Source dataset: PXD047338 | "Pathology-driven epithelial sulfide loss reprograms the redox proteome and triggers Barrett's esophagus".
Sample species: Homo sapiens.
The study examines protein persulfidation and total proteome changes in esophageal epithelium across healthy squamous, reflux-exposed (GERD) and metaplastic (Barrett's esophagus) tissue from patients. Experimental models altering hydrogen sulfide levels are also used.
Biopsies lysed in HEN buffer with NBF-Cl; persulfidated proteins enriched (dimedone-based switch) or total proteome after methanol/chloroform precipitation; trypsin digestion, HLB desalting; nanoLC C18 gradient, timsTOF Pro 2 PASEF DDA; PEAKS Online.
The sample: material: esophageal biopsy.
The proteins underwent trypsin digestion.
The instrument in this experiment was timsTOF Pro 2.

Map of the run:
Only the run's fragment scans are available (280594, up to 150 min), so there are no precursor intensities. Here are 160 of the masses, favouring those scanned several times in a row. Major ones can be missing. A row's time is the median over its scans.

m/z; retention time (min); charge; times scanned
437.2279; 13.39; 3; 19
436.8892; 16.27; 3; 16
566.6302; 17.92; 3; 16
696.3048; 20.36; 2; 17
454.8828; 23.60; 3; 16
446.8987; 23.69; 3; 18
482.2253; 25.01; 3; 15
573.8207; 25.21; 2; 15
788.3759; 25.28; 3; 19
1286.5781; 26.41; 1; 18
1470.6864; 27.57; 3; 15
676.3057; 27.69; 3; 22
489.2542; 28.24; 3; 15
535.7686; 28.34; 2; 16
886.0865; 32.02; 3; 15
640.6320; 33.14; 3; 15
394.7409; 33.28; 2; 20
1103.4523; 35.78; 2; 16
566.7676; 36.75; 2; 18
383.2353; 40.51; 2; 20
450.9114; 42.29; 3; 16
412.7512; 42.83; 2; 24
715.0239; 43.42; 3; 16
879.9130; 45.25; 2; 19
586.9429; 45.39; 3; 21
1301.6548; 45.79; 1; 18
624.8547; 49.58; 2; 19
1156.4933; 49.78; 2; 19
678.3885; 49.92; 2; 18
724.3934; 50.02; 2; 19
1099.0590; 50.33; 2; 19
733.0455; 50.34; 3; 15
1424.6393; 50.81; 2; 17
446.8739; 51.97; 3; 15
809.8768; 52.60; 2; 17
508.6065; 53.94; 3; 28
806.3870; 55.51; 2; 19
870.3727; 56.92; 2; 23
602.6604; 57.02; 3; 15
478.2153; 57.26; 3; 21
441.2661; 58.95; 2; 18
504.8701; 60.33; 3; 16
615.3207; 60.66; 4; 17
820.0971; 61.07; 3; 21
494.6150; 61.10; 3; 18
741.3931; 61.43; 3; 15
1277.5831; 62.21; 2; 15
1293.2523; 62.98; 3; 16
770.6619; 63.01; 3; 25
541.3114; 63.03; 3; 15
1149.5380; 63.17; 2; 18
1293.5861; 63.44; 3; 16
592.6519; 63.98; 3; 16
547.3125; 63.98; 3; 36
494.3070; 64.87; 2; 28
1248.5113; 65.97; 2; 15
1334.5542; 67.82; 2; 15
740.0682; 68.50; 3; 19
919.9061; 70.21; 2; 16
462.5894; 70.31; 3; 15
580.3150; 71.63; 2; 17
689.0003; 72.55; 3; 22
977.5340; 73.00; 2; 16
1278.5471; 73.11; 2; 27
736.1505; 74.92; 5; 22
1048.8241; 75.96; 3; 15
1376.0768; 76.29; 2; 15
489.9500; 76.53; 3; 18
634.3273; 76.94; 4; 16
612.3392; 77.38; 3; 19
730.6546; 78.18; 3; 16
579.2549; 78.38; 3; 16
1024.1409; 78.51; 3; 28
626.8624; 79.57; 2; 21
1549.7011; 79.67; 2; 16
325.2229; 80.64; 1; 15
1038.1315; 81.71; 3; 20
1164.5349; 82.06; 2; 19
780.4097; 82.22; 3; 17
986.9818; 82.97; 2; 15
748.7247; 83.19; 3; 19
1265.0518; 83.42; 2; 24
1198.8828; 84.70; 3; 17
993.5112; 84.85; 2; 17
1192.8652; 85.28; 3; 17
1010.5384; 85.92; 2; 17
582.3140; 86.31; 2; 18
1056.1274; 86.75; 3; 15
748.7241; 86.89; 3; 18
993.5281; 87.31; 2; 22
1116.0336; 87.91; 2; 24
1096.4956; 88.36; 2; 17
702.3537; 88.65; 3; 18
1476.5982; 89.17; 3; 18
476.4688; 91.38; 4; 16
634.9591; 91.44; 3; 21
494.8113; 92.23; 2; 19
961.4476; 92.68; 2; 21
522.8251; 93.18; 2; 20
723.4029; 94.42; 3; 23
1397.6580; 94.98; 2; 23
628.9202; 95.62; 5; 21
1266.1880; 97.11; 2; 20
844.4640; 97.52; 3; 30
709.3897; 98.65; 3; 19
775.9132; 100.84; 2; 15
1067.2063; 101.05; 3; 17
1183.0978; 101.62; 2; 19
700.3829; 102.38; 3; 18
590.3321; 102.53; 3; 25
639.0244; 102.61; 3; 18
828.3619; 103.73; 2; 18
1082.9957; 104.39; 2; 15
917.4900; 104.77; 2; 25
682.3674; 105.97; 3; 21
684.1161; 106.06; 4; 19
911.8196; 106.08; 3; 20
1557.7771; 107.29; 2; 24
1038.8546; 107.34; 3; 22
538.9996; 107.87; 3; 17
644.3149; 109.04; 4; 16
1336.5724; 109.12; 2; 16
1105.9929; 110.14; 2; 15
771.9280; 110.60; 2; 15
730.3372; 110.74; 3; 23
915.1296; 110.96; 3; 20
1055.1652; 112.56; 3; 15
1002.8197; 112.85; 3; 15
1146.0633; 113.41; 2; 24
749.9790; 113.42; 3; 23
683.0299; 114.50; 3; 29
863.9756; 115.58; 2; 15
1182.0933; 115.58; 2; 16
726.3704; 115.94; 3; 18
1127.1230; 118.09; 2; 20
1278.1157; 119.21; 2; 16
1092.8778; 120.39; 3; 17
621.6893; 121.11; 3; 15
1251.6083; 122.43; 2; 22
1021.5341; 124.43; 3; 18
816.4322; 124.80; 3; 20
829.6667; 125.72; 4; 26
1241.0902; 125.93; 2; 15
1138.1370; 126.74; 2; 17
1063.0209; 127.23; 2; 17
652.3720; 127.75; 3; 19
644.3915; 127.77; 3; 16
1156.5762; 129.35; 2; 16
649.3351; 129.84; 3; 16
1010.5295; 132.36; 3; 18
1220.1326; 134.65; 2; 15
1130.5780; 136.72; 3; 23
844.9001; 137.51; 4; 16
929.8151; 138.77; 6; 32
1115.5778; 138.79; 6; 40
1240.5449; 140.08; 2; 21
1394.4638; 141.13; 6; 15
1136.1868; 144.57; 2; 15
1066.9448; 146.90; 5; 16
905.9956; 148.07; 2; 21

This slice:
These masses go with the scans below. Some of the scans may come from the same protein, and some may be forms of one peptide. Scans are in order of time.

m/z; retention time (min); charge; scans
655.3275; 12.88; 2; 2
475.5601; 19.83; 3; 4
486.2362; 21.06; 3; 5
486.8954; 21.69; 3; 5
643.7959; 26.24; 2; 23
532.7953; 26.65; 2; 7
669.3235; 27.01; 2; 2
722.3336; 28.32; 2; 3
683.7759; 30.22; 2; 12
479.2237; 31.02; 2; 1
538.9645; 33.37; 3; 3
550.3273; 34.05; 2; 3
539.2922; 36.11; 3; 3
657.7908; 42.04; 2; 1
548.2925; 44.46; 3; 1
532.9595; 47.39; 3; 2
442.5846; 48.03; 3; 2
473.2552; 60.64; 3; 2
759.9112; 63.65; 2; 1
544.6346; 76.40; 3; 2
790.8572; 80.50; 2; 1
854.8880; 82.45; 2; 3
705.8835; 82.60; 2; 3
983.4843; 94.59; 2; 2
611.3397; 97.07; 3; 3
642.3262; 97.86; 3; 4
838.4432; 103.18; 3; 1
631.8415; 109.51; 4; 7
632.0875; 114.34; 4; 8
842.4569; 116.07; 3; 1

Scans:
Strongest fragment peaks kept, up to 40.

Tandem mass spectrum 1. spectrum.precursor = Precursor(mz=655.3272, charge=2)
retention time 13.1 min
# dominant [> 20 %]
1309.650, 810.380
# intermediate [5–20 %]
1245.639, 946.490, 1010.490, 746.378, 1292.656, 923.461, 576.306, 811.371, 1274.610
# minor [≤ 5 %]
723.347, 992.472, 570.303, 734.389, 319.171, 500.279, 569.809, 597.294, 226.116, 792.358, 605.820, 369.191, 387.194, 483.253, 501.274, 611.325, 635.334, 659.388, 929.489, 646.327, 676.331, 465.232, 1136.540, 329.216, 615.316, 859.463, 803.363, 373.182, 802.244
Assigned peaks: y3 = 319.17, int(KSI) = 329.22, b4-H2O = 369.19, y4-NH3 = 373.18, b4 = 387.19, b5-NH3 = 483.25, b5 = 500.28, y11^2 = 569.81, y6 = 576.31, prec-H2O^2 = 646.33, y7 = 723.35, y8-CH4SO = 746.38, y8-H2O = 792.36, b8-H2O = 803.36, y8 = 810.38, y9-CH4SO = 859.46, y9 = 923.46, y10-CH4SO = 946.49, y10-H2O = 992.47, y10 = 1010.49, prec = 1309.65
Candidate: GNKSISM(+15.99)SVAGSR (99%)
Protein: Keratin, type II cytoskeletal 4 (KRT4, P19013) (or a close relative), a common contaminant

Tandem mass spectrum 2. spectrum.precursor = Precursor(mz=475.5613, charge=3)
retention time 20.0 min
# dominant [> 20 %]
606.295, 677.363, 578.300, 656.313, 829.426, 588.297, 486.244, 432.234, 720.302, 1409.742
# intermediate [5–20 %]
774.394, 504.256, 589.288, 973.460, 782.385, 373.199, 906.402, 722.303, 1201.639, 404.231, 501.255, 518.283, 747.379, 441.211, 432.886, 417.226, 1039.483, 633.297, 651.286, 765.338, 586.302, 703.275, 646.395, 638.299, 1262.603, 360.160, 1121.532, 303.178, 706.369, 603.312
Assigned peaks: y3 = 303.18, y5 = 417.23, b4 = 432.23, y6-H2O = 486.24, b5-H2O = 501.26, y6 = 504.26, a6 = 578.30, b6-H2O = 588.30, b6 = 606.30, y7 = 651.29, y8-CH4SO = 656.31, y8-NH3 = 703.28, y8 = 720.30, b8 = 774.39, y10 = 906.40
Candidate: RGAFSSVS(-18.01)M(+15.99)SGGAGR (90%)
Protein: Keratin, type II cytoskeletal 4 (KRT4, P19013) (or a close relative), a common contaminant

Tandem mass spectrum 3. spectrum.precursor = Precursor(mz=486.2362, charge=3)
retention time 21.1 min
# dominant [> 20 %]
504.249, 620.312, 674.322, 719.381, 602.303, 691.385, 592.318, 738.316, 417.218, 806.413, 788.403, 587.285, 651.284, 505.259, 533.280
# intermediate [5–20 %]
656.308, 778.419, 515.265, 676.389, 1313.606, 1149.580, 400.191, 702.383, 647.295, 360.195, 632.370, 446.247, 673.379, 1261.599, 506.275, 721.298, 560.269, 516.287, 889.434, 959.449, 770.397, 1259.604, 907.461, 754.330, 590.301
Against scan 2, the neutral mass is about 32.02 Da heavier. Shared peaks include scan 2's y5, y6 and y7. Moved by the same mass: scan 2's b8 to 806.41.
Assigned peaks: y4 = 360.20, y5-NH3 = 400.19, y5 = 417.22, b4 = 446.25, y6 = 504.25, b5-H2O = 515.27, b5 = 533.28, y7-CH4SO = 587.29, a6 = 592.32, b6-H2O = 602.30, b6 = 620.31, y7 = 651.28, y8-CH4SO = 674.32, a7 = 691.39, b7 = 719.38, y8 = 738.32, a8 = 778.42, b8-H2O = 788.40, b8 = 806.41
Candidate: R(+14.02)GAFSSVSM(+15.99)SGGAGR (85%)
Protein: Keratin, type II cytoskeletal 4 (KRT4, P19013) (or a close relative), a common contaminant

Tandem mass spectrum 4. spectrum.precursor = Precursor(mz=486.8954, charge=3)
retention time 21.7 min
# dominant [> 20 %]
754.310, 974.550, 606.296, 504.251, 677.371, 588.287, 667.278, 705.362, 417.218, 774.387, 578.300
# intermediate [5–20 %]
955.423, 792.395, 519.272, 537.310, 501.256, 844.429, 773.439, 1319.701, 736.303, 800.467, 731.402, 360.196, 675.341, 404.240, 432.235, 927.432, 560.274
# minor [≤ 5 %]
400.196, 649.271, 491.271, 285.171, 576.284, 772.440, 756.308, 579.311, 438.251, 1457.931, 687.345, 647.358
Compared with scan 3, this peptide measures about 1.98 Da heavier. The peaks in common include scan 3's y4, y5 and y6.
Assigned peaks: y4 = 360.20, y5-NH3 = 400.20, a4 = 404.24, y5 = 417.22, b4 = 432.24, b5-H2O = 501.26, y6 = 504.25, a6 = 578.30, b6-H2O = 588.29, b6 = 606.30, y7-H2O = 649.27, y7 = 667.28, a7 = 677.37, b7-H2O = 687.35, b7 = 705.36, y8-H2O = 736.30, y8 = 754.31, b8-H2O = 774.39, b8 = 792.40, a9 = 927.43, b9 = 955.42
Candidate: RGAFSSVSM(+31.99)SGGAGR (90%)
Protein: Keratin, type II cytoskeletal 4 (KRT4, P19013) (or a close relative), a common contaminant

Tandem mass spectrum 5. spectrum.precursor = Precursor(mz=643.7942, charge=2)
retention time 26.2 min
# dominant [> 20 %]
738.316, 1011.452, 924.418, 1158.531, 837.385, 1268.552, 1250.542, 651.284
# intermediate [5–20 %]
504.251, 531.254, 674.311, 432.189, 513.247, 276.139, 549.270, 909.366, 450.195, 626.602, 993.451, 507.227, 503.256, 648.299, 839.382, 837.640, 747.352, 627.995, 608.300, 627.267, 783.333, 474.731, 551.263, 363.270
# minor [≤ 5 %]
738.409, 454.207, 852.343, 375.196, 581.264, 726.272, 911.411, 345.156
Against scan 3, this peptide measures about 170.11 Da lighter. Shared peaks include that scan's y6, y7 and y8. Shifted by that mass: scan 3's b4 to 276.14 (b3 here), b6 to 450.20 (b5 here), b7 to 549.27 (b6 here).
Assigned peaks: b3 = 276.14, b4-H2O = 345.16, b5-H2O = 432.19, b5 = 450.20, y10-NH3^2 = 454.21, y6 = 504.25, b6-H2O = 531.25, b6 = 549.27, y7 = 651.28, y8 = 738.32, b8 = 783.33, y9 = 837.39, b9-H2O = 852.34, b10-H2O = 909.37, y10 = 924.42, y11-H2O = 993.45, y11 = 1011.45, y12 = 1158.53
Candidate: GAFSSVSM(+15.99)SGGAGR (99%)
Protein: Keratin, type II cytoskeletal 4 (KRT4, P19013) (or a close relative), a common contaminant

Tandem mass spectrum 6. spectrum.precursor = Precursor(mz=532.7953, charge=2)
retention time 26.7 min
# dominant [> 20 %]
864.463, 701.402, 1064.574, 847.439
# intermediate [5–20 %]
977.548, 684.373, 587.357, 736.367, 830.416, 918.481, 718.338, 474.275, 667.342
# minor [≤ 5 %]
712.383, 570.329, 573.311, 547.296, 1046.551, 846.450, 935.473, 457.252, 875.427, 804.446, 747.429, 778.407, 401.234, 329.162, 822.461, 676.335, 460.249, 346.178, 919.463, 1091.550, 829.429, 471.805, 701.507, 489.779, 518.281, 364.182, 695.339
Assigned peaks: b3-H2O = 346.18, b3 = 364.18, y4-NH3 = 457.25, y4 = 474.28, int(YNLR) = 547.30, y5-NH3 = 570.33, b5-H2O = 573.31, y5 = 587.36, y6-NH3 = 684.37, y6 = 701.40, b6 = 747.43, b7 = 804.45, y7-NH3 = 847.44, y7 = 864.46, b8 = 918.48, y8 = 977.55, prec = 1064.57
Candidate: SLYNLRGNK (99%)
Protein: Keratin, type II cytoskeletal 4 (KRT4, P19013) (or a close relative), a common contaminant

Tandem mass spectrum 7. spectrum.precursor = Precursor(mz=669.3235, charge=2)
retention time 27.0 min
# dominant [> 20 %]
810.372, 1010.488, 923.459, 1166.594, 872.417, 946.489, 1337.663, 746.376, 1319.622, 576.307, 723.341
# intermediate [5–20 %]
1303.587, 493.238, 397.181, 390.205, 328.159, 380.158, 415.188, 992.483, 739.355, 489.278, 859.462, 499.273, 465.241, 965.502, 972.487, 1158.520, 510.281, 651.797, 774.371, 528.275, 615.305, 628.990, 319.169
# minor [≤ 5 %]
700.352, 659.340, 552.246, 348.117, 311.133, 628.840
Against scan 1, this peptide measures about 27.99 Da heavier. Recurring here: scan 1's y3, y6, y7, y8, y9 and y10. Shifted by that mass: scan 1's b4 to 415.19, b5 to 528.28.
Assigned peaks: b3-NH3 = 311.13, y3 = 319.17, b3 = 328.16, y4 = 390.21, b4-H2O = 397.18, b4 = 415.19, y5 = 489.28, b5 = 528.28, y6 = 576.31, b6 = 615.31, y7-CH4SO = 659.34, y7 = 723.34, y8-CH4SO = 746.38, y8 = 810.37, y9-CH4SO = 859.46, y9 = 923.46, y10-CH4SO = 946.49, y10-H2O = 992.48, y10 = 1010.49
Candidate: GNK(+27.99)SISM(+15.99)SVAGSR (70%); (+27.99)-GNKSISM(+15.99)SVAGSR (20%)
Positional isomers that this scan does not fully resolve.
Protein: Keratin, type II cytoskeletal 4 (KRT4, P19013) (or a close relative), a common contaminant

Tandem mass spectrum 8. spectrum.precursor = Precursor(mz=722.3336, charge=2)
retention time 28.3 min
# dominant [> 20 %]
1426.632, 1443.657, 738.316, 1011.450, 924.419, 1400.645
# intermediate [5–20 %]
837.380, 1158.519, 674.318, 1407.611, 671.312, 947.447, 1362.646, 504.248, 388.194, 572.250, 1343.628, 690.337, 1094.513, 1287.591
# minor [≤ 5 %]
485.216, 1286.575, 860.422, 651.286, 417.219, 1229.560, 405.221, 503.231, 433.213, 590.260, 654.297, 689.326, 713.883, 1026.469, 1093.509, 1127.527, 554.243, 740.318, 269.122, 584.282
Compared with scan 3, the neutral mass is about 13.03 Da lighter. Recurring here: that scan's y5, y6, y7 and y8. Shifted by that mass: scan 3's b4 to 433.21.
Assigned peaks: b3-NH3 = 269.12, b8-H2O^2 = 388.19, a4 = 405.22, y5 = 417.22, b4 = 433.21, y6 = 504.25, b6-NH3 = 590.26, y7 = 651.29, y8-CH4SO = 674.32, b7-NH3 = 689.33, prec-CH4SO^2 = 690.34, y8 = 738.32, y9 = 837.38, y10-CH4SO = 860.42, y10 = 924.42, y11-CH4SO = 947.45, y11 = 1011.45, y12-CH4SO = 1094.51, y12 = 1158.52, y13 = 1229.56, y14 = 1286.58, prec = 1443.66
Candidate: R(+0.98)GAFSSVSM(+15.99)SGGAGR (90%)
Protein: Keratin, type II cytoskeletal 4 (KRT4, P19013) (or a close relative), a common contaminant

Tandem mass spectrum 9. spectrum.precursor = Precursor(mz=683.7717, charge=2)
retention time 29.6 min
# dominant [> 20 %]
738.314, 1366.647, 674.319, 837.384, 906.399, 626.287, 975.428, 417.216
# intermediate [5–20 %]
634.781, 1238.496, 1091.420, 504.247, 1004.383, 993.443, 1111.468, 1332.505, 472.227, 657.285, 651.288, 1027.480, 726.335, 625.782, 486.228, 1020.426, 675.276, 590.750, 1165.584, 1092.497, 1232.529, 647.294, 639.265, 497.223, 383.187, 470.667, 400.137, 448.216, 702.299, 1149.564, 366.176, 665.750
Relative to scan 5, the neutral mass is about 79.95 Da heavier. Recurring here: scan 5's y6, y7, y8 and y9. Moved by the same mass: that scan's y10 to 1004.38, y11 to 1091.42, y12 to 1238.50.
Assigned peaks: y5 = 417.22, y11-H3PO4^2 = 497.22, y6 = 504.25, prec-H3PO4^2 = 634.78, y7 = 651.29, y8-CH4SO = 674.32, prec-NH3^2 = 675.28, y8 = 738.31, y9 = 837.38, y10-H3PO4 = 906.40, y11-H3PO4 = 993.44, y10 = 1004.38, y11 = 1091.42, y12 = 1238.50
Candidate: GAFSS(+79.97)VSM(+15.99)SGGAGR (98%)
Protein: Keratin, type II cytoskeletal 4 (KRT4, P19013) (or a close relative), a common contaminant

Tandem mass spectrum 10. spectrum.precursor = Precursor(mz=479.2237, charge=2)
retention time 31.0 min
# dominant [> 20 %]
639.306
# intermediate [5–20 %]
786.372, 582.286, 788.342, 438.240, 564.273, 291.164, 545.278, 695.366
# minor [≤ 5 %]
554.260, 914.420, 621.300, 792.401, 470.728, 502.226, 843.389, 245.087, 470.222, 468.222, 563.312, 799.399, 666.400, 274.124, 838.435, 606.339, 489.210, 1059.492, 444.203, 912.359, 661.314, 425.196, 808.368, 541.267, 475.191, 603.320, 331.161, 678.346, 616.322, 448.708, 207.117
Assigned peaks: y3 = 291.16, prec-H2O^2 = 470.22, y6-H2O = 564.27, y6 = 582.29, y7-H2O = 621.30, y7 = 639.31, y8 = 786.37, y9 = 843.39
Candidate: GGGFGGSFSGK (99%)
Protein: Keratin, type II cytoskeletal 4 (KRT4, P19013) (or a close relative), a common contaminant

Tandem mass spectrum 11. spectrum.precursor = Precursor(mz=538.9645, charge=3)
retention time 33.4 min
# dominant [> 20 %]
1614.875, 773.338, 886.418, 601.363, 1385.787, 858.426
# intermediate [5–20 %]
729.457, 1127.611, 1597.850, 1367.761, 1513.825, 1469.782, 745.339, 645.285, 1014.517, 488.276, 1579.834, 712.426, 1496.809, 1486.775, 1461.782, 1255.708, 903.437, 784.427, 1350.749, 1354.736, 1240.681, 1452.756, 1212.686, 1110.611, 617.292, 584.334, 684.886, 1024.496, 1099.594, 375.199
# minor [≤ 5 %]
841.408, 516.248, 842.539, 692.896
Assigned peaks: y3 = 375.20, y4 = 488.28, y5-NH3 = 584.33, y5 = 601.36, b5 = 645.29, y11^2 = 692.90, y6-NH3 = 712.43, y6 = 729.46, a6 = 745.34, b6 = 773.34, y7 = 842.54, a7 = 858.43, b7 = 886.42, b8 = 1014.52, b9 = 1127.61, a10 = 1212.69, b10 = 1240.68, b11 = 1354.74, y11-NH3 = 1367.76, y12-NH3 = 1496.81, y12 = 1513.83, prec = 1614.88
Candidate: TEEREQIKLLNNK (99%)
Protein: Keratin, type II cytoskeletal 4 (KRT4, P19013) (or a close relative), a common contaminant

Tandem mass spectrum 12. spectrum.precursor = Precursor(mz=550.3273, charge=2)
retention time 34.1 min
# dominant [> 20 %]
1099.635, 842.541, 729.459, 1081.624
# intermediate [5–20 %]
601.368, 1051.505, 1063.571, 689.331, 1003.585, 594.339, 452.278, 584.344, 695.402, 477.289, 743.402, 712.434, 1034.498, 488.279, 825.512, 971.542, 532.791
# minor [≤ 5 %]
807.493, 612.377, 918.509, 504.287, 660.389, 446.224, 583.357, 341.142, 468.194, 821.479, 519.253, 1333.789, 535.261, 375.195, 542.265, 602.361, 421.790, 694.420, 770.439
Compared with scan 11, the neutral mass is about 515.23 Da lighter. Recurring here: that scan's y3, y4, y5, y6 and y7. Moved by the same mass: that scan's b9 to 612.38 (b5 here).
Assigned peaks: y3 = 375.20, y8-NH3^2 = 477.29, y4 = 488.28, y5-NH3 = 584.34, y5 = 601.37, b5 = 612.38, y6-NH3 = 712.43, y6 = 729.46, b7-H2O = 821.48, y7-NH3 = 825.51, y7 = 842.54, prec = 1099.64
Candidate: EQIKLLNNK (99%)
Protein: Keratin, type II cytoskeletal 4 (KRT4, P19013) (or a close relative), a common contaminant

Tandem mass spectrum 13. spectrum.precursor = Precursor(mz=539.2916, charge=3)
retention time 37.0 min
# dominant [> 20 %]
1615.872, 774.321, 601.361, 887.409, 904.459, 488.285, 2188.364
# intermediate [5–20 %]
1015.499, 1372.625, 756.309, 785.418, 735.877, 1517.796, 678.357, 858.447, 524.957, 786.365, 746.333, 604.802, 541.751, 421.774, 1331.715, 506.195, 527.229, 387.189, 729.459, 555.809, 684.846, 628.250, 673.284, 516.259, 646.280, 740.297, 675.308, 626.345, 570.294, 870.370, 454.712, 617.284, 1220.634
Compared with scan 11, this peptide measures about 0.98 Da heavier. Shared peaks include scan 11's y4, y5 and y6. Moved by the same mass: scan 11's b6 to 774.32, b7 to 887.41, b8 to 1015.50.
Assigned peaks: y7^2 = 421.77, y4 = 488.29, y5 = 601.36, b5-NH3 = 628.25, b11^2 = 678.36, y6 = 729.46, b6-H2O = 756.31, b6 = 774.32, b7-NH3 = 870.37, b7 = 887.41, b8 = 1015.50
Candidate: TEEREQ(+0.98)IKLLNNK (85%)
Protein: Keratin, type II cytoskeletal 4 (KRT4, P19013) (or a close relative), a common contaminant

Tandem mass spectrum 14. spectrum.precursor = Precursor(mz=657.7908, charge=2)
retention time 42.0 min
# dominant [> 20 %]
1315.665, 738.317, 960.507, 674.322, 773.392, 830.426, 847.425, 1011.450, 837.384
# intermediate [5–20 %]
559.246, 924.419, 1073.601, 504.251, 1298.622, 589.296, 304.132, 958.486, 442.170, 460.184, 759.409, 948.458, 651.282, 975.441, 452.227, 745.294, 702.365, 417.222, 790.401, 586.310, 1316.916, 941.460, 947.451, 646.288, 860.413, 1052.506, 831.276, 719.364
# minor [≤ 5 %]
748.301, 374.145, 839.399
Compared with scan 5, this peptide measures about 27.99 Da heavier. The peaks in common include that scan's y6, y7, y8, y9, y10 and y11. Moved by the same mass: that scan's b3 to 304.13.
Assigned peaks: b3 = 304.13, y5 = 417.22, b5-H2O = 460.18, y6 = 504.25, b6-H2O = 559.25, b7-H2O = 646.29, y7 = 651.28, y8-CH4SO = 674.32, y8 = 738.32, y9-CH4SO = 773.39, y9 = 837.38, y10 = 924.42, y11-CH4SO = 947.45, y11 = 1011.45
Candidate: (+27.99)-GAFSSVSM(+15.99)SGGAGR (80%)
Protein: Keratin, type II cytoskeletal 4 (KRT4, P19013) (or a close relative), a common contaminant, if the peptide is right

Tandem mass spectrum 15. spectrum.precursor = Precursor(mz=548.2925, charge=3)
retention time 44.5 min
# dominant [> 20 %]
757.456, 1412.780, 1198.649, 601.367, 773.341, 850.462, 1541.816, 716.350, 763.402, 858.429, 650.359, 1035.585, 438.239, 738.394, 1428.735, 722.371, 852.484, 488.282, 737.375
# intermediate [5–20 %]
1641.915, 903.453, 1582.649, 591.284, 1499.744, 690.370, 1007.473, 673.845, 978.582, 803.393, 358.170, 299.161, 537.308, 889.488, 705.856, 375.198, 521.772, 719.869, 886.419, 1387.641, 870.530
Relative to scan 11, this peptide measures about 27.98 Da heavier. The peaks in common include scan 11's b6, b7, y3, y4 and y5. Moved by the same mass: that scan's y6 to 757.46, y7 to 870.53, y12 to 1541.82.
Assigned peaks: y3-NH3 = 358.17, y3 = 375.20, y4 = 488.28, y5 = 601.37, y6 = 757.46, b6 = 773.34, a7 = 858.43, y7 = 870.53, b7 = 886.42, y11 = 1412.78, y12 = 1541.82
Candidate: TEEREQIK(+27.99)LLNNK (90%)
Protein: Keratin, type II cytoskeletal 4 (KRT4, P19013) (or a close relative), a common contaminant

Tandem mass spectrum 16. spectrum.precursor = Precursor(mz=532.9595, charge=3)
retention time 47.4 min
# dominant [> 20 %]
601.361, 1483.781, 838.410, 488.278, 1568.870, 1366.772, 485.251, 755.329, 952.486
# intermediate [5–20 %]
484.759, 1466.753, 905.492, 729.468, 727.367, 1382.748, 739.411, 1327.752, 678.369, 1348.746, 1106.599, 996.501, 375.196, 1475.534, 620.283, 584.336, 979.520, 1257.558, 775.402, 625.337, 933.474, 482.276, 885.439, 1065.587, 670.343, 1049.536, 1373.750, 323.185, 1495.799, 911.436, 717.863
Assigned peaks: y3 = 375.20, y4 = 488.28, y5-NH3 = 584.34, y5 = 601.36, b6 = 755.33, b8 = 996.50, y11-H2O = 1366.77, y12-H2O = 1495.80
Candidate: T(-18.01)EEREQIKLLNNK (25%); TEE(-18.01)REQIKLLNNK (20%); TEERE(-18.01)QIKLLNNK (20%); TE(-18.01)EREQIKLLNNK (20%)
Positional isomers that this scan does not fully resolve.
Protein: Keratin, type II cytoskeletal 4 (KRT4, P19013) (or a close relative), a common contaminant

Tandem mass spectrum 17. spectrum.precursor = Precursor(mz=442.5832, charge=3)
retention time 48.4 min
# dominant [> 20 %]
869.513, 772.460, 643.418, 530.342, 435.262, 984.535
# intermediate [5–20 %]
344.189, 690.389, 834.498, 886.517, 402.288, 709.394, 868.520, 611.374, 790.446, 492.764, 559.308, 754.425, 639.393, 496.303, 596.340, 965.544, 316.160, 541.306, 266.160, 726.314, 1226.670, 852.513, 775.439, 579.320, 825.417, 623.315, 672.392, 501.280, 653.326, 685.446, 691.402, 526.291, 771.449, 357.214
Assigned peaks: y3 = 402.29, y7^2 = 435.26, y4 = 530.34, int(PEIQK) = 596.34, y5 = 643.42, y6 = 772.46, y7 = 869.51, y8 = 984.54, y10 = 1226.67
Candidate: VELDPEIQKVR (50%); VEIDPEIQKVR (50%)
Leucine and isoleucine cannot be told apart here.
Protein: Keratin, type II cytoskeletal 4 (KRT4, P19013) (or a close relative), a common contaminant

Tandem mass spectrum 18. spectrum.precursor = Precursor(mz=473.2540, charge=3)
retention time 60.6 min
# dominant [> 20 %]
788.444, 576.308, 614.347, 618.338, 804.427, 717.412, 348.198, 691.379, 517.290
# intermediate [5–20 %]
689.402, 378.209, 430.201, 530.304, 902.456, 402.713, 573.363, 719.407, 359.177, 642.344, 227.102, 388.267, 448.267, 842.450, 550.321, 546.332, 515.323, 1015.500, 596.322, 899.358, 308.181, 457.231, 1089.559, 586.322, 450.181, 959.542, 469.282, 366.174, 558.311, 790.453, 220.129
Assigned peaks: b3 = 348.20, int(HVE) = 366.17, b7^2 = 402.71, y4 = 517.29, b5-H2O = 558.31, b5 = 576.31, y5 = 614.35, b6 = 689.40, b7 = 804.43, y7 = 842.45
Candidate: PLHVEIDPEIQK (65%)
Protein: Keratin, type II cytoskeletal 4 (KRT4, P19013) (or a close relative), a common contaminant, if the peptide is right

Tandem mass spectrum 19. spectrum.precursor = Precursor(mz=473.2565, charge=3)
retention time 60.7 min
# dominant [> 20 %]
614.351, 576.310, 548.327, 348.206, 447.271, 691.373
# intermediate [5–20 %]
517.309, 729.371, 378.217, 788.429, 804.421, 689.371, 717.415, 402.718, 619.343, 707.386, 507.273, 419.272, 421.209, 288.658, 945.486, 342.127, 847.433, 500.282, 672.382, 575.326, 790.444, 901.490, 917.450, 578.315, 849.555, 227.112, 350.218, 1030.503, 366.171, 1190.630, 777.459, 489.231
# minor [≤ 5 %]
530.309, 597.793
Assigned peaks: b5^2 = 288.66, int(DPE) = 342.13, b3 = 348.21, int(LHV) = 350.22, b7^2 = 402.72, a4 = 419.27, b4 = 447.27, b5 = 576.31, y5 = 614.35, y6 = 729.37, b7 = 804.42, b8 = 901.49, b9 = 1030.50
Candidate: PLHVEIDPEIQK (99%)
Protein: Keratin, type II cytoskeletal 4 (KRT4, P19013) (or a close relative), a common contaminant

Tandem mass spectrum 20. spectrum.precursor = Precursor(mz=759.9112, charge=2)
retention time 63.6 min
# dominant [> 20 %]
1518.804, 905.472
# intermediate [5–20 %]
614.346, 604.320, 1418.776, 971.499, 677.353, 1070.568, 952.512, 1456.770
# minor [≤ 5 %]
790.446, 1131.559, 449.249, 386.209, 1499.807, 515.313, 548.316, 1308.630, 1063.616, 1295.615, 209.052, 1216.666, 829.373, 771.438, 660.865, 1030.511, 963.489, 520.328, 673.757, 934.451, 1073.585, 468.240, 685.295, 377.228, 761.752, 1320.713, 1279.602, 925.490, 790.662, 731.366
Relative to scan 19, the neutral mass is about 101.06 Da heavier. Shared peaks include scan 19's y5. Moved by the same mass: that scan's b7 to 905.47 (b8 here), b9 to 1131.56 (b10 here).
Assigned peaks: b4 = 449.25, int(PEIQ) = 468.24, b5 = 548.32, y10^2 = 604.32, y5 = 614.35, y11^2 = 660.87, b6 = 677.35, b7 = 790.45, b8 = 905.47, y8 = 971.50, y9 = 1070.57, b10 = 1131.56, y11 = 1320.71, prec = 1518.80
Candidate: TPLHVEIDPEIQK (99%)
Protein: Keratin, type II cytoskeletal 4 (KRT4, P19013) (or a close relative), a common contaminant

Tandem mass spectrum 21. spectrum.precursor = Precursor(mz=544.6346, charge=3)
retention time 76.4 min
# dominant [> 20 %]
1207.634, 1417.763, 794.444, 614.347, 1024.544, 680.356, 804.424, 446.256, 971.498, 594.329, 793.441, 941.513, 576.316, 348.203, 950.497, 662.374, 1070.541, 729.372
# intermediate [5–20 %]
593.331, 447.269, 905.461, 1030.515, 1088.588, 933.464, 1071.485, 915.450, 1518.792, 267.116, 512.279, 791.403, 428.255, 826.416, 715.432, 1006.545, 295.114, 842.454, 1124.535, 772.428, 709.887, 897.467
Assigned peaks: int(PLH) = 348.20, int(PLHV) = 447.27, y5 = 614.35, y6 = 729.37, b7-H2O = 772.43, y7 = 842.45, y8 = 971.50, y10 = 1207.63, y12 = 1417.76, y13 = 1518.79
Candidate: LTPLHVEIDPEIQK (99%)
Protein: Keratin, type II cytoskeletal 4 (KRT4, P19013) (or a close relative), a common contaminant

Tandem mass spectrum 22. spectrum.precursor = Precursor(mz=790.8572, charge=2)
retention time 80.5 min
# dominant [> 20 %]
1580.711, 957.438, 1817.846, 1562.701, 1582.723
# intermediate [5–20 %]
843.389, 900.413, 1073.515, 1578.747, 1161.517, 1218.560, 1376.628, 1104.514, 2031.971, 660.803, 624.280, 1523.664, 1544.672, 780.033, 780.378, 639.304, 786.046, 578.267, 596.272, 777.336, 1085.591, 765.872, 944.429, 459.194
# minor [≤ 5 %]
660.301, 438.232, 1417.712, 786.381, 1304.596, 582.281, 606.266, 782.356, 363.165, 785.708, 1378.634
Against scan 10, this peptide measures about 623.27 Da heavier. The peaks in common include scan 10's y6, y7, y8 and y9.
Assigned peaks: b4 = 363.17, y4 = 438.23, b6-H2O = 459.19, y6 = 582.28, b7-H2O = 606.27, b7 = 624.28, y7 = 639.30, y15^2 = 660.30, b10-H2O = 777.34, prec-NH3^2 = 782.36, y8 = 786.38, y9 = 843.39, y10 = 900.41, y11 = 957.44, y12 = 1104.51, y13 = 1161.52, y14 = 1218.56, y16 = 1376.63, y17 = 1523.66, prec = 1580.71
Candidate: GFGTGGFGGGFGGSFSGK (99%)
Protein: Keratin, type II cytoskeletal 4 (KRT4, P19013) (or a close relative), a common contaminant

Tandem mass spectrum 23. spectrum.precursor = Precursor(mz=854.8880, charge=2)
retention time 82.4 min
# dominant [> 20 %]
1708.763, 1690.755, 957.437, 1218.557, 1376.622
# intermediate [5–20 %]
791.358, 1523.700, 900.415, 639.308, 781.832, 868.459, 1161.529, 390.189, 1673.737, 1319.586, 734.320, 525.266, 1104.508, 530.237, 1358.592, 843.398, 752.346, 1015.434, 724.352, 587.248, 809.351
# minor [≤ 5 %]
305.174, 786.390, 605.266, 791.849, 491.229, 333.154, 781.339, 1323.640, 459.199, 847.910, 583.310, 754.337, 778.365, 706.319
Relative to scan 22, this peptide measures about 128.06 Da heavier. The peaks in common include scan 22's y8, y9, y10, y11, y12, y13, y14 and y16. Shifted by that mass: scan 22's b4 to 491.23 (b6 here), b7 to 752.35 (b9 here).
Assigned peaks: b4 = 333.15, b6 = 491.23, y5 = 525.27, b7-H2O = 530.24, b8-H2O = 587.25, b8 = 605.27, y7 = 639.31, b9-H2O = 734.32, b9 = 752.35, y8 = 786.39, b10-H2O = 791.36, b10 = 809.35, y9 = 843.40, y10 = 900.42, y11 = 957.44, y12 = 1104.51, y13 = 1161.53, y14 = 1218.56, y15 = 1319.59, y16-H2O = 1358.59, y16 = 1376.62, y17 = 1523.70, prec = 1708.76
Candidate: AGGFGTGGFGGGFGGSFSGK (99%)
Protein: Keratin, type II cytoskeletal 4 (KRT4, P19013) (or a close relative), a common contaminant

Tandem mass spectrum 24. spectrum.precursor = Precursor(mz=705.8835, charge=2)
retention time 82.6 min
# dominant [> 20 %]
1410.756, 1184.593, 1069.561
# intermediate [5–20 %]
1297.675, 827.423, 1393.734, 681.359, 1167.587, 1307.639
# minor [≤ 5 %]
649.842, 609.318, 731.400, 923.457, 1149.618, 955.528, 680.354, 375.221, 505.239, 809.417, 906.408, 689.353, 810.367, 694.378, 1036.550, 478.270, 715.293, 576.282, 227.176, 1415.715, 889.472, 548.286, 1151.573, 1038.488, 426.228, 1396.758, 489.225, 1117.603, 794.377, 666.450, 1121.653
Assigned peaks: b2 = 227.18, y3 = 375.22, y8^2 = 478.27, int(N(+0.98)NKF) = 505.24, y5 = 609.32, y6 = 680.35, b6 = 731.40, y7-H2O = 809.42, y7 = 827.42, b8 = 889.47, y8 = 955.53, b9 = 1036.55, y9 = 1069.56, b10 = 1149.62, y10-NH3 = 1167.59, y10 = 1184.59, y11 = 1297.68, prec = 1410.76
Candidate: LLN(+0.98)NKFASFIDK (98%)
Protein: Keratin, type II cytoskeletal 4 (KRT4, P19013) (or a close relative), a common contaminant

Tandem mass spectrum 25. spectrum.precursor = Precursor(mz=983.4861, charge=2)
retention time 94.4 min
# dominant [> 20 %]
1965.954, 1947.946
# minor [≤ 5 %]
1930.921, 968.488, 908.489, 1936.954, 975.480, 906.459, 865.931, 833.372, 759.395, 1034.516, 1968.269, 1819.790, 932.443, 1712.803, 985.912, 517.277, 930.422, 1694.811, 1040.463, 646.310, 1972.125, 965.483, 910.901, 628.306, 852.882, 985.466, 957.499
Assigned peaks: y4 = 517.28, y5-H2O = 628.31, y5 = 646.31, y6 = 759.40, b7 = 833.37, y14-NH3^2 = 865.93, y7 = 906.46, b8 = 932.44, y8 = 1034.52, prec = 1965.95
Candidate: FASFIDKVQFLEQQNK, carrying an aluminium ion in place of three protons (+23.958 Da) at an undetermined site (40%)
Protein: Keratin, type II cytoskeletal 4 (KRT4, P19013) (or a close relative), a common contaminant, if the peptide is right

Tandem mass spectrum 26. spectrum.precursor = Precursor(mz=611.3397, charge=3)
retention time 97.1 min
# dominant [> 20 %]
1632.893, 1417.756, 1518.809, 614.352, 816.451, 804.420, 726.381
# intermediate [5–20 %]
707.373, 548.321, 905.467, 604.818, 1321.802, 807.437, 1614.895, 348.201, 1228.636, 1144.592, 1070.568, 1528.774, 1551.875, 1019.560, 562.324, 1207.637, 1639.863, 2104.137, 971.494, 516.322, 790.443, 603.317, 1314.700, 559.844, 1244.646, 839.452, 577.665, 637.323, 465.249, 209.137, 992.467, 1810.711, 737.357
Relative to scan 21, this peptide measures about 200.12 Da heavier. Shared peaks include that scan's y5, y8, y10, y12 and y13.
Assigned peaks: int(PLH) = 348.20, y5 = 614.35, y14-H2O^2 = 807.44, y14^2 = 816.45, y8 = 971.49, y9 = 1070.57, y10 = 1207.64, y12 = 1417.76, y13 = 1518.81, y14-NH3 = 1614.90
Candidate: SLLTPLHVEIDPEIQK (90%)
Protein: Keratin, type II cytoskeletal 4 (KRT4, P19013) (or a close relative), a common contaminant

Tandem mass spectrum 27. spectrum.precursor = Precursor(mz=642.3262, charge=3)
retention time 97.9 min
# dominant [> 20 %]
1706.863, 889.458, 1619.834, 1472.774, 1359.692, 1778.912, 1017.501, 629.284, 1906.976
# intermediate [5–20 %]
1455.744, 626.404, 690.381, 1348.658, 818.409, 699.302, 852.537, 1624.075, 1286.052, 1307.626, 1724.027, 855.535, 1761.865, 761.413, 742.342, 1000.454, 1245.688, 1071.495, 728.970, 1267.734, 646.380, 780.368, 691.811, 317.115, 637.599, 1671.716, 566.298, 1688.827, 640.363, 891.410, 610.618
Assigned peaks: b5 = 566.30, y5 = 629.28, y7 = 889.46, y8-NH3 = 1000.45, y8 = 1017.50, y11 = 1359.69, y12-NH3 = 1455.74, y12 = 1472.77, y13 = 1619.83, y14 = 1706.86, b15-NH3 = 1761.87
Candidate: FASFIDKVQFLEQQN(-17.03)K (25%); FASFIDKVQFLEQQ(-17.03)NK (5%); FASFIDKVQFLEQ(-17.03)QNK (5%)
Positional isomers that this scan does not fully resolve.
Protein: Keratin, type II cytoskeletal 4 (KRT4, P19013) (or a close relative), a common contaminant, if the peptide is right

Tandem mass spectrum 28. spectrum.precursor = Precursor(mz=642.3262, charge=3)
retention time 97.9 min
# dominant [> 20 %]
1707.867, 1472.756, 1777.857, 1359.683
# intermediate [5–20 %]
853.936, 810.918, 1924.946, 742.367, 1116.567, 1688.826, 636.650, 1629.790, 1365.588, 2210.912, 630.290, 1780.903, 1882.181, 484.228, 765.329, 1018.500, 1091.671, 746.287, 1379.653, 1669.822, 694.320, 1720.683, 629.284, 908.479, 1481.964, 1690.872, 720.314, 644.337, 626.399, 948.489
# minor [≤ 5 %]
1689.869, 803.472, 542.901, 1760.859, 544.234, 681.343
Assigned peaks: y5 = 629.28, prec-NH3^3 = 636.65, y6 = 742.37, y14^2 = 853.94, b8 = 908.48, y9 = 1116.57, y11 = 1359.68, y12 = 1472.76, b15-H2O = 1760.86
Candidate: FASFIDKVQFLEQQN(-17.03)K (25%); FASFIDKVQFLEQ(-17.03)QNK (5%); FASFIDKVQFLEQQ(-17.03)NK (5%)
Positional isomers that this scan does not fully resolve.
Protein: Keratin, type II cytoskeletal 4 (KRT4, P19013) (or a close relative), a common contaminant, if the peptide is right

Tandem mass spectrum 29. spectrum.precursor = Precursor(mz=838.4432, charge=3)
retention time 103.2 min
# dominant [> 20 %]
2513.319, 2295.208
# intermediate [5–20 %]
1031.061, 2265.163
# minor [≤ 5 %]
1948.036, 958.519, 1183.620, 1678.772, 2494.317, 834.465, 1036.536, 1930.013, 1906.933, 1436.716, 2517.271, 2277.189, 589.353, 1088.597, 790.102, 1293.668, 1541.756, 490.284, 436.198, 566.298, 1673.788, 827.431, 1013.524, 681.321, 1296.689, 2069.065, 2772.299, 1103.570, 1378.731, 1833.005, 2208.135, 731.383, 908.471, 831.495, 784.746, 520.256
Assigned peaks: y4 = 490.28, b5 = 566.30, y5 = 589.35, b6 = 681.32, y7 = 831.50, b8 = 908.47, y17^2 = 1031.06, b9 = 1036.54, y9 = 1088.60, b10 = 1183.62, b11 = 1296.69, y15 = 1833.01, b16-H2O = 1906.93, y16-H2O = 1930.01, y16 = 1948.04, y19-H2O = 2277.19, y19 = 2295.21, prec = 2513.32
Candidate: FASFIDKVQFLEQQ(+0.98)NKVLETK (45%); FASFIDKVQFLEQ(+0.98)QNKVLETK (45%); FASFIDKVQFLEQQN(+0.98)KVLETK (10%)
Positional isomers that this scan does not fully resolve.
Protein: Keratin, type II cytoskeletal 4 (KRT4, P19013) (or a close relative), a common contaminant

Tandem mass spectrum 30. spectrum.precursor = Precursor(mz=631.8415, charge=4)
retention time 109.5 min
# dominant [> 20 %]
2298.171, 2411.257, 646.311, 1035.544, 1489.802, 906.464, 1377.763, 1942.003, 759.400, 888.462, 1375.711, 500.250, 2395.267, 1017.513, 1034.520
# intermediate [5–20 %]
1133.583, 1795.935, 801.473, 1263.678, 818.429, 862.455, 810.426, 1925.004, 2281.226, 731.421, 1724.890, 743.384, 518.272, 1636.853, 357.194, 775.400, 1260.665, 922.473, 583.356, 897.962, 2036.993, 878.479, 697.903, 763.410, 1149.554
Assigned peaks: b6-NH3^2 = 357.19, y4-NH3 = 500.25, b9^2 = 518.27, b5 = 583.36, y5 = 646.31, y6 = 759.40, b7 = 801.47, y13-NH3^2 = 810.43, y14^2 = 862.46, y7-H2O = 888.46, y15^2 = 897.96, y7 = 906.46, y8-NH3 = 1017.51, y8 = 1034.52, b9 = 1035.54, y9 = 1133.58, b11 = 1263.68, y12 = 1489.80, y13 = 1636.85, y16-NH3 = 1925.00, y16 = 1942.00, y19 = 2298.17, y20 = 2411.26
Candidate: LLNNKFASFIDKVQFLEQQNK (99%)
Protein: Keratin, type II cytoskeletal 4 (KRT4, P19013) (or a close relative), a common contaminant

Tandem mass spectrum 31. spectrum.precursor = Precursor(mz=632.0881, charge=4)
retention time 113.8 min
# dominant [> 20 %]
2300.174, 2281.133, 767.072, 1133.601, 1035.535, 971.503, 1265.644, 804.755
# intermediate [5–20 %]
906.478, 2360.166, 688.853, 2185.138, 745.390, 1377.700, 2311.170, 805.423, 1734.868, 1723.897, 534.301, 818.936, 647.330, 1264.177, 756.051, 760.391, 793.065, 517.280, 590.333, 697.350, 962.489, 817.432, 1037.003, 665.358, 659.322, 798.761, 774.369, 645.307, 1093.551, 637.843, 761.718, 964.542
Assigned peaks: y4 = 517.28, y11^2 = 688.85, y12^2 = 745.39, y19^3 = 767.07, y20^3 = 804.76, y13^2 = 818.94, y7 = 906.48, y16-H2O^2 = 962.49, y16^2 = 971.50, y17^2 = 1035.54, y9 = 1133.60, y14 = 1723.90, y19-H2O = 2281.13
Candidate: LLN(+0.98)NKFASFIDKVQFLEQQNK (40%); LLNN(+0.98)KFASFIDKVQFLEQQNK (35%); LLNNKFASFIDKVQFLEQQNK picked at isotope +1 (15%)
Protein: Keratin, type II cytoskeletal 4 (KRT4, P19013) (or a close relative), a common contaminant

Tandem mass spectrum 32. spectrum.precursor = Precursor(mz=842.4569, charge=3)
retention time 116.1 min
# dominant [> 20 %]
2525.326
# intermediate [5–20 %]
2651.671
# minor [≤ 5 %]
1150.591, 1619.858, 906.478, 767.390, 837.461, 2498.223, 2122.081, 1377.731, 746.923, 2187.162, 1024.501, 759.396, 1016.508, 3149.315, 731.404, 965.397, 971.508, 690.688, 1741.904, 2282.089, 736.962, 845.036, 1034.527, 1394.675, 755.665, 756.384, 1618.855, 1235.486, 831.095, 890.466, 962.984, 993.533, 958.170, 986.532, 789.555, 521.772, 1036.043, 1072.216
Assigned peaks: b6 = 731.40, y6 = 759.40, y7 = 906.48, y16-NH3^2 = 962.98, y16^2 = 971.51, y8-H2O = 1016.51, y8 = 1034.53, y13-H2O = 1618.86, b14 = 1619.86, prec = 2525.33
Candidate: LLNN(+0.98)KFASFIDKVQFLEQQNK (25%); LLN(+0.98)NKFASFIDKVQFLEQQNK (25%); LLNNKFASFIDKVQFLEQQNK picked at isotope +1 (20%)
Protein: Keratin, type II cytoskeletal 4 (KRT4, P19013) (or a close relative), a common contaminant, if the peptide is right

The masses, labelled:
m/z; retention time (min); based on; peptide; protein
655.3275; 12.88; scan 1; GNKSISM(+15.99)SVAGSR; KRT4 (or a close relative), a contaminant
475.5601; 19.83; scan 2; RGAFSSVS(-18.01)M(+15.99)SGGAGR; KRT4 (or a close relative), a contaminant
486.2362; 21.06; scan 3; R(+14.02)GAFSSVSM(+15.99)SGGAGR; KRT4 (or a close relative), a contaminant
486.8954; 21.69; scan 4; RGAFSSVSM(+31.99)SGGAGR; KRT4 (or a close relative), a contaminant
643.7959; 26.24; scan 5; GAFSSVSM(+15.99)SGGAGR; KRT4 (or a close relative), a contaminant
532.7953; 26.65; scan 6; SLYNLRGNK; KRT4 (or a close relative), a contaminant
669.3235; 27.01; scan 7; GNK(+27.99)SISM(+15.99)SVAGSR (site uncertain); KRT4 (or a close relative), a contaminant
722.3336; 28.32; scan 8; R(+0.98)GAFSSVSM(+15.99)SGGAGR; KRT4 (or a close relative), a contaminant
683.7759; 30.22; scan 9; GAFSS(+79.97)VSM(+15.99)SGGAGR; KRT4 (or a close relative), a contaminant
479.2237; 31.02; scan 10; GGGFGGSFSGK; KRT4 (or a close relative), a contaminant
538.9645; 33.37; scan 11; TEEREQIKLLNNK; KRT4 (or a close relative), a contaminant
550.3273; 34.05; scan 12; EQIKLLNNK; KRT4 (or a close relative), a contaminant
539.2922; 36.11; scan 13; TEEREQ(+0.98)IKLLNNK; KRT4 (or a close relative), a contaminant
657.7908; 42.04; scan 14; (+27.99)-GAFSSVSM(+15.99)SGGAGR (uncertain); KRT4 (or a close relative), a contaminant, if the peptide is right
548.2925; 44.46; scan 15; TEEREQIK(+27.99)LLNNK; KRT4 (or a close relative), a contaminant
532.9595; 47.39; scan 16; T(-18.01)EEREQIKLLNNK (site uncertain); KRT4 (or a close relative), a contaminant
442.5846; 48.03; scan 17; VELDPEIQKVR (I or L uncertain); KRT4 (or a close relative), a contaminant
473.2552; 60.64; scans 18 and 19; PLHVEIDPEIQK; KRT4 (or a close relative), a contaminant
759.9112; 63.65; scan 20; TPLHVEIDPEIQK; KRT4 (or a close relative), a contaminant
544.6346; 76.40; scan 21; LTPLHVEIDPEIQK; KRT4 (or a close relative), a contaminant
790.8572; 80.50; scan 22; GFGTGGFGGGFGGSFSGK; KRT4 (or a close relative), a contaminant
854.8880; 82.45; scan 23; AGGFGTGGFGGGFGGSFSGK; KRT4 (or a close relative), a contaminant
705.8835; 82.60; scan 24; LLN(+0.98)NKFASFIDK; KRT4 (or a close relative), a contaminant
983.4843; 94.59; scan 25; FASFIDKVQFLEQQNK with an aluminium ion in place of three protons (+23.958 Da) (unlocalised) (only a guess); KRT4 (or a close relative), a contaminant, if the peptide is right
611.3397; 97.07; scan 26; SLLTPLHVEIDPEIQK; KRT4 (or a close relative), a contaminant
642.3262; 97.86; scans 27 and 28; FASFIDKVQFLEQQN(-17.03)K (only a guess); KRT4 (or a close relative), a contaminant, if the peptide is right
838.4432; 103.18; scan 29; FASFIDKVQFLEQQ(+0.98)NKVLETK (site uncertain); KRT4 (or a close relative), a contaminant
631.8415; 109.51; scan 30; LLNNKFASFIDKVQFLEQQNK; KRT4 (or a close relative), a contaminant
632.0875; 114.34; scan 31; LLN(+0.98)NKFASFIDKVQFLEQQNK (modification uncertain); KRT4 (or a close relative), a contaminant
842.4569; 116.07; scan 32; LLNN(+0.98)KFASFIDKVQFLEQQNK (only a guess); KRT4 (or a close relative), a contaminant, if the peptide is right

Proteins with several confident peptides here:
- Scans 1, 2, 3, 4, 5, 6, 7, 8, 9, 10, 11, 12, 13, 15, 16, 17, 19, 20, 21, 22, 23, 24, 26, 29, 30 and 31: 17 peptides of Keratin, type II cytoskeletal 4 (KRT4, P19013), a common contaminant. These scans cover residues 27-41, 51-69, 77-96 and 117-168 of its 520 residues. 1 of the peptides could also come from a close relative. Scans 14, 18, 25, 27, 28 and 32 may belong here too.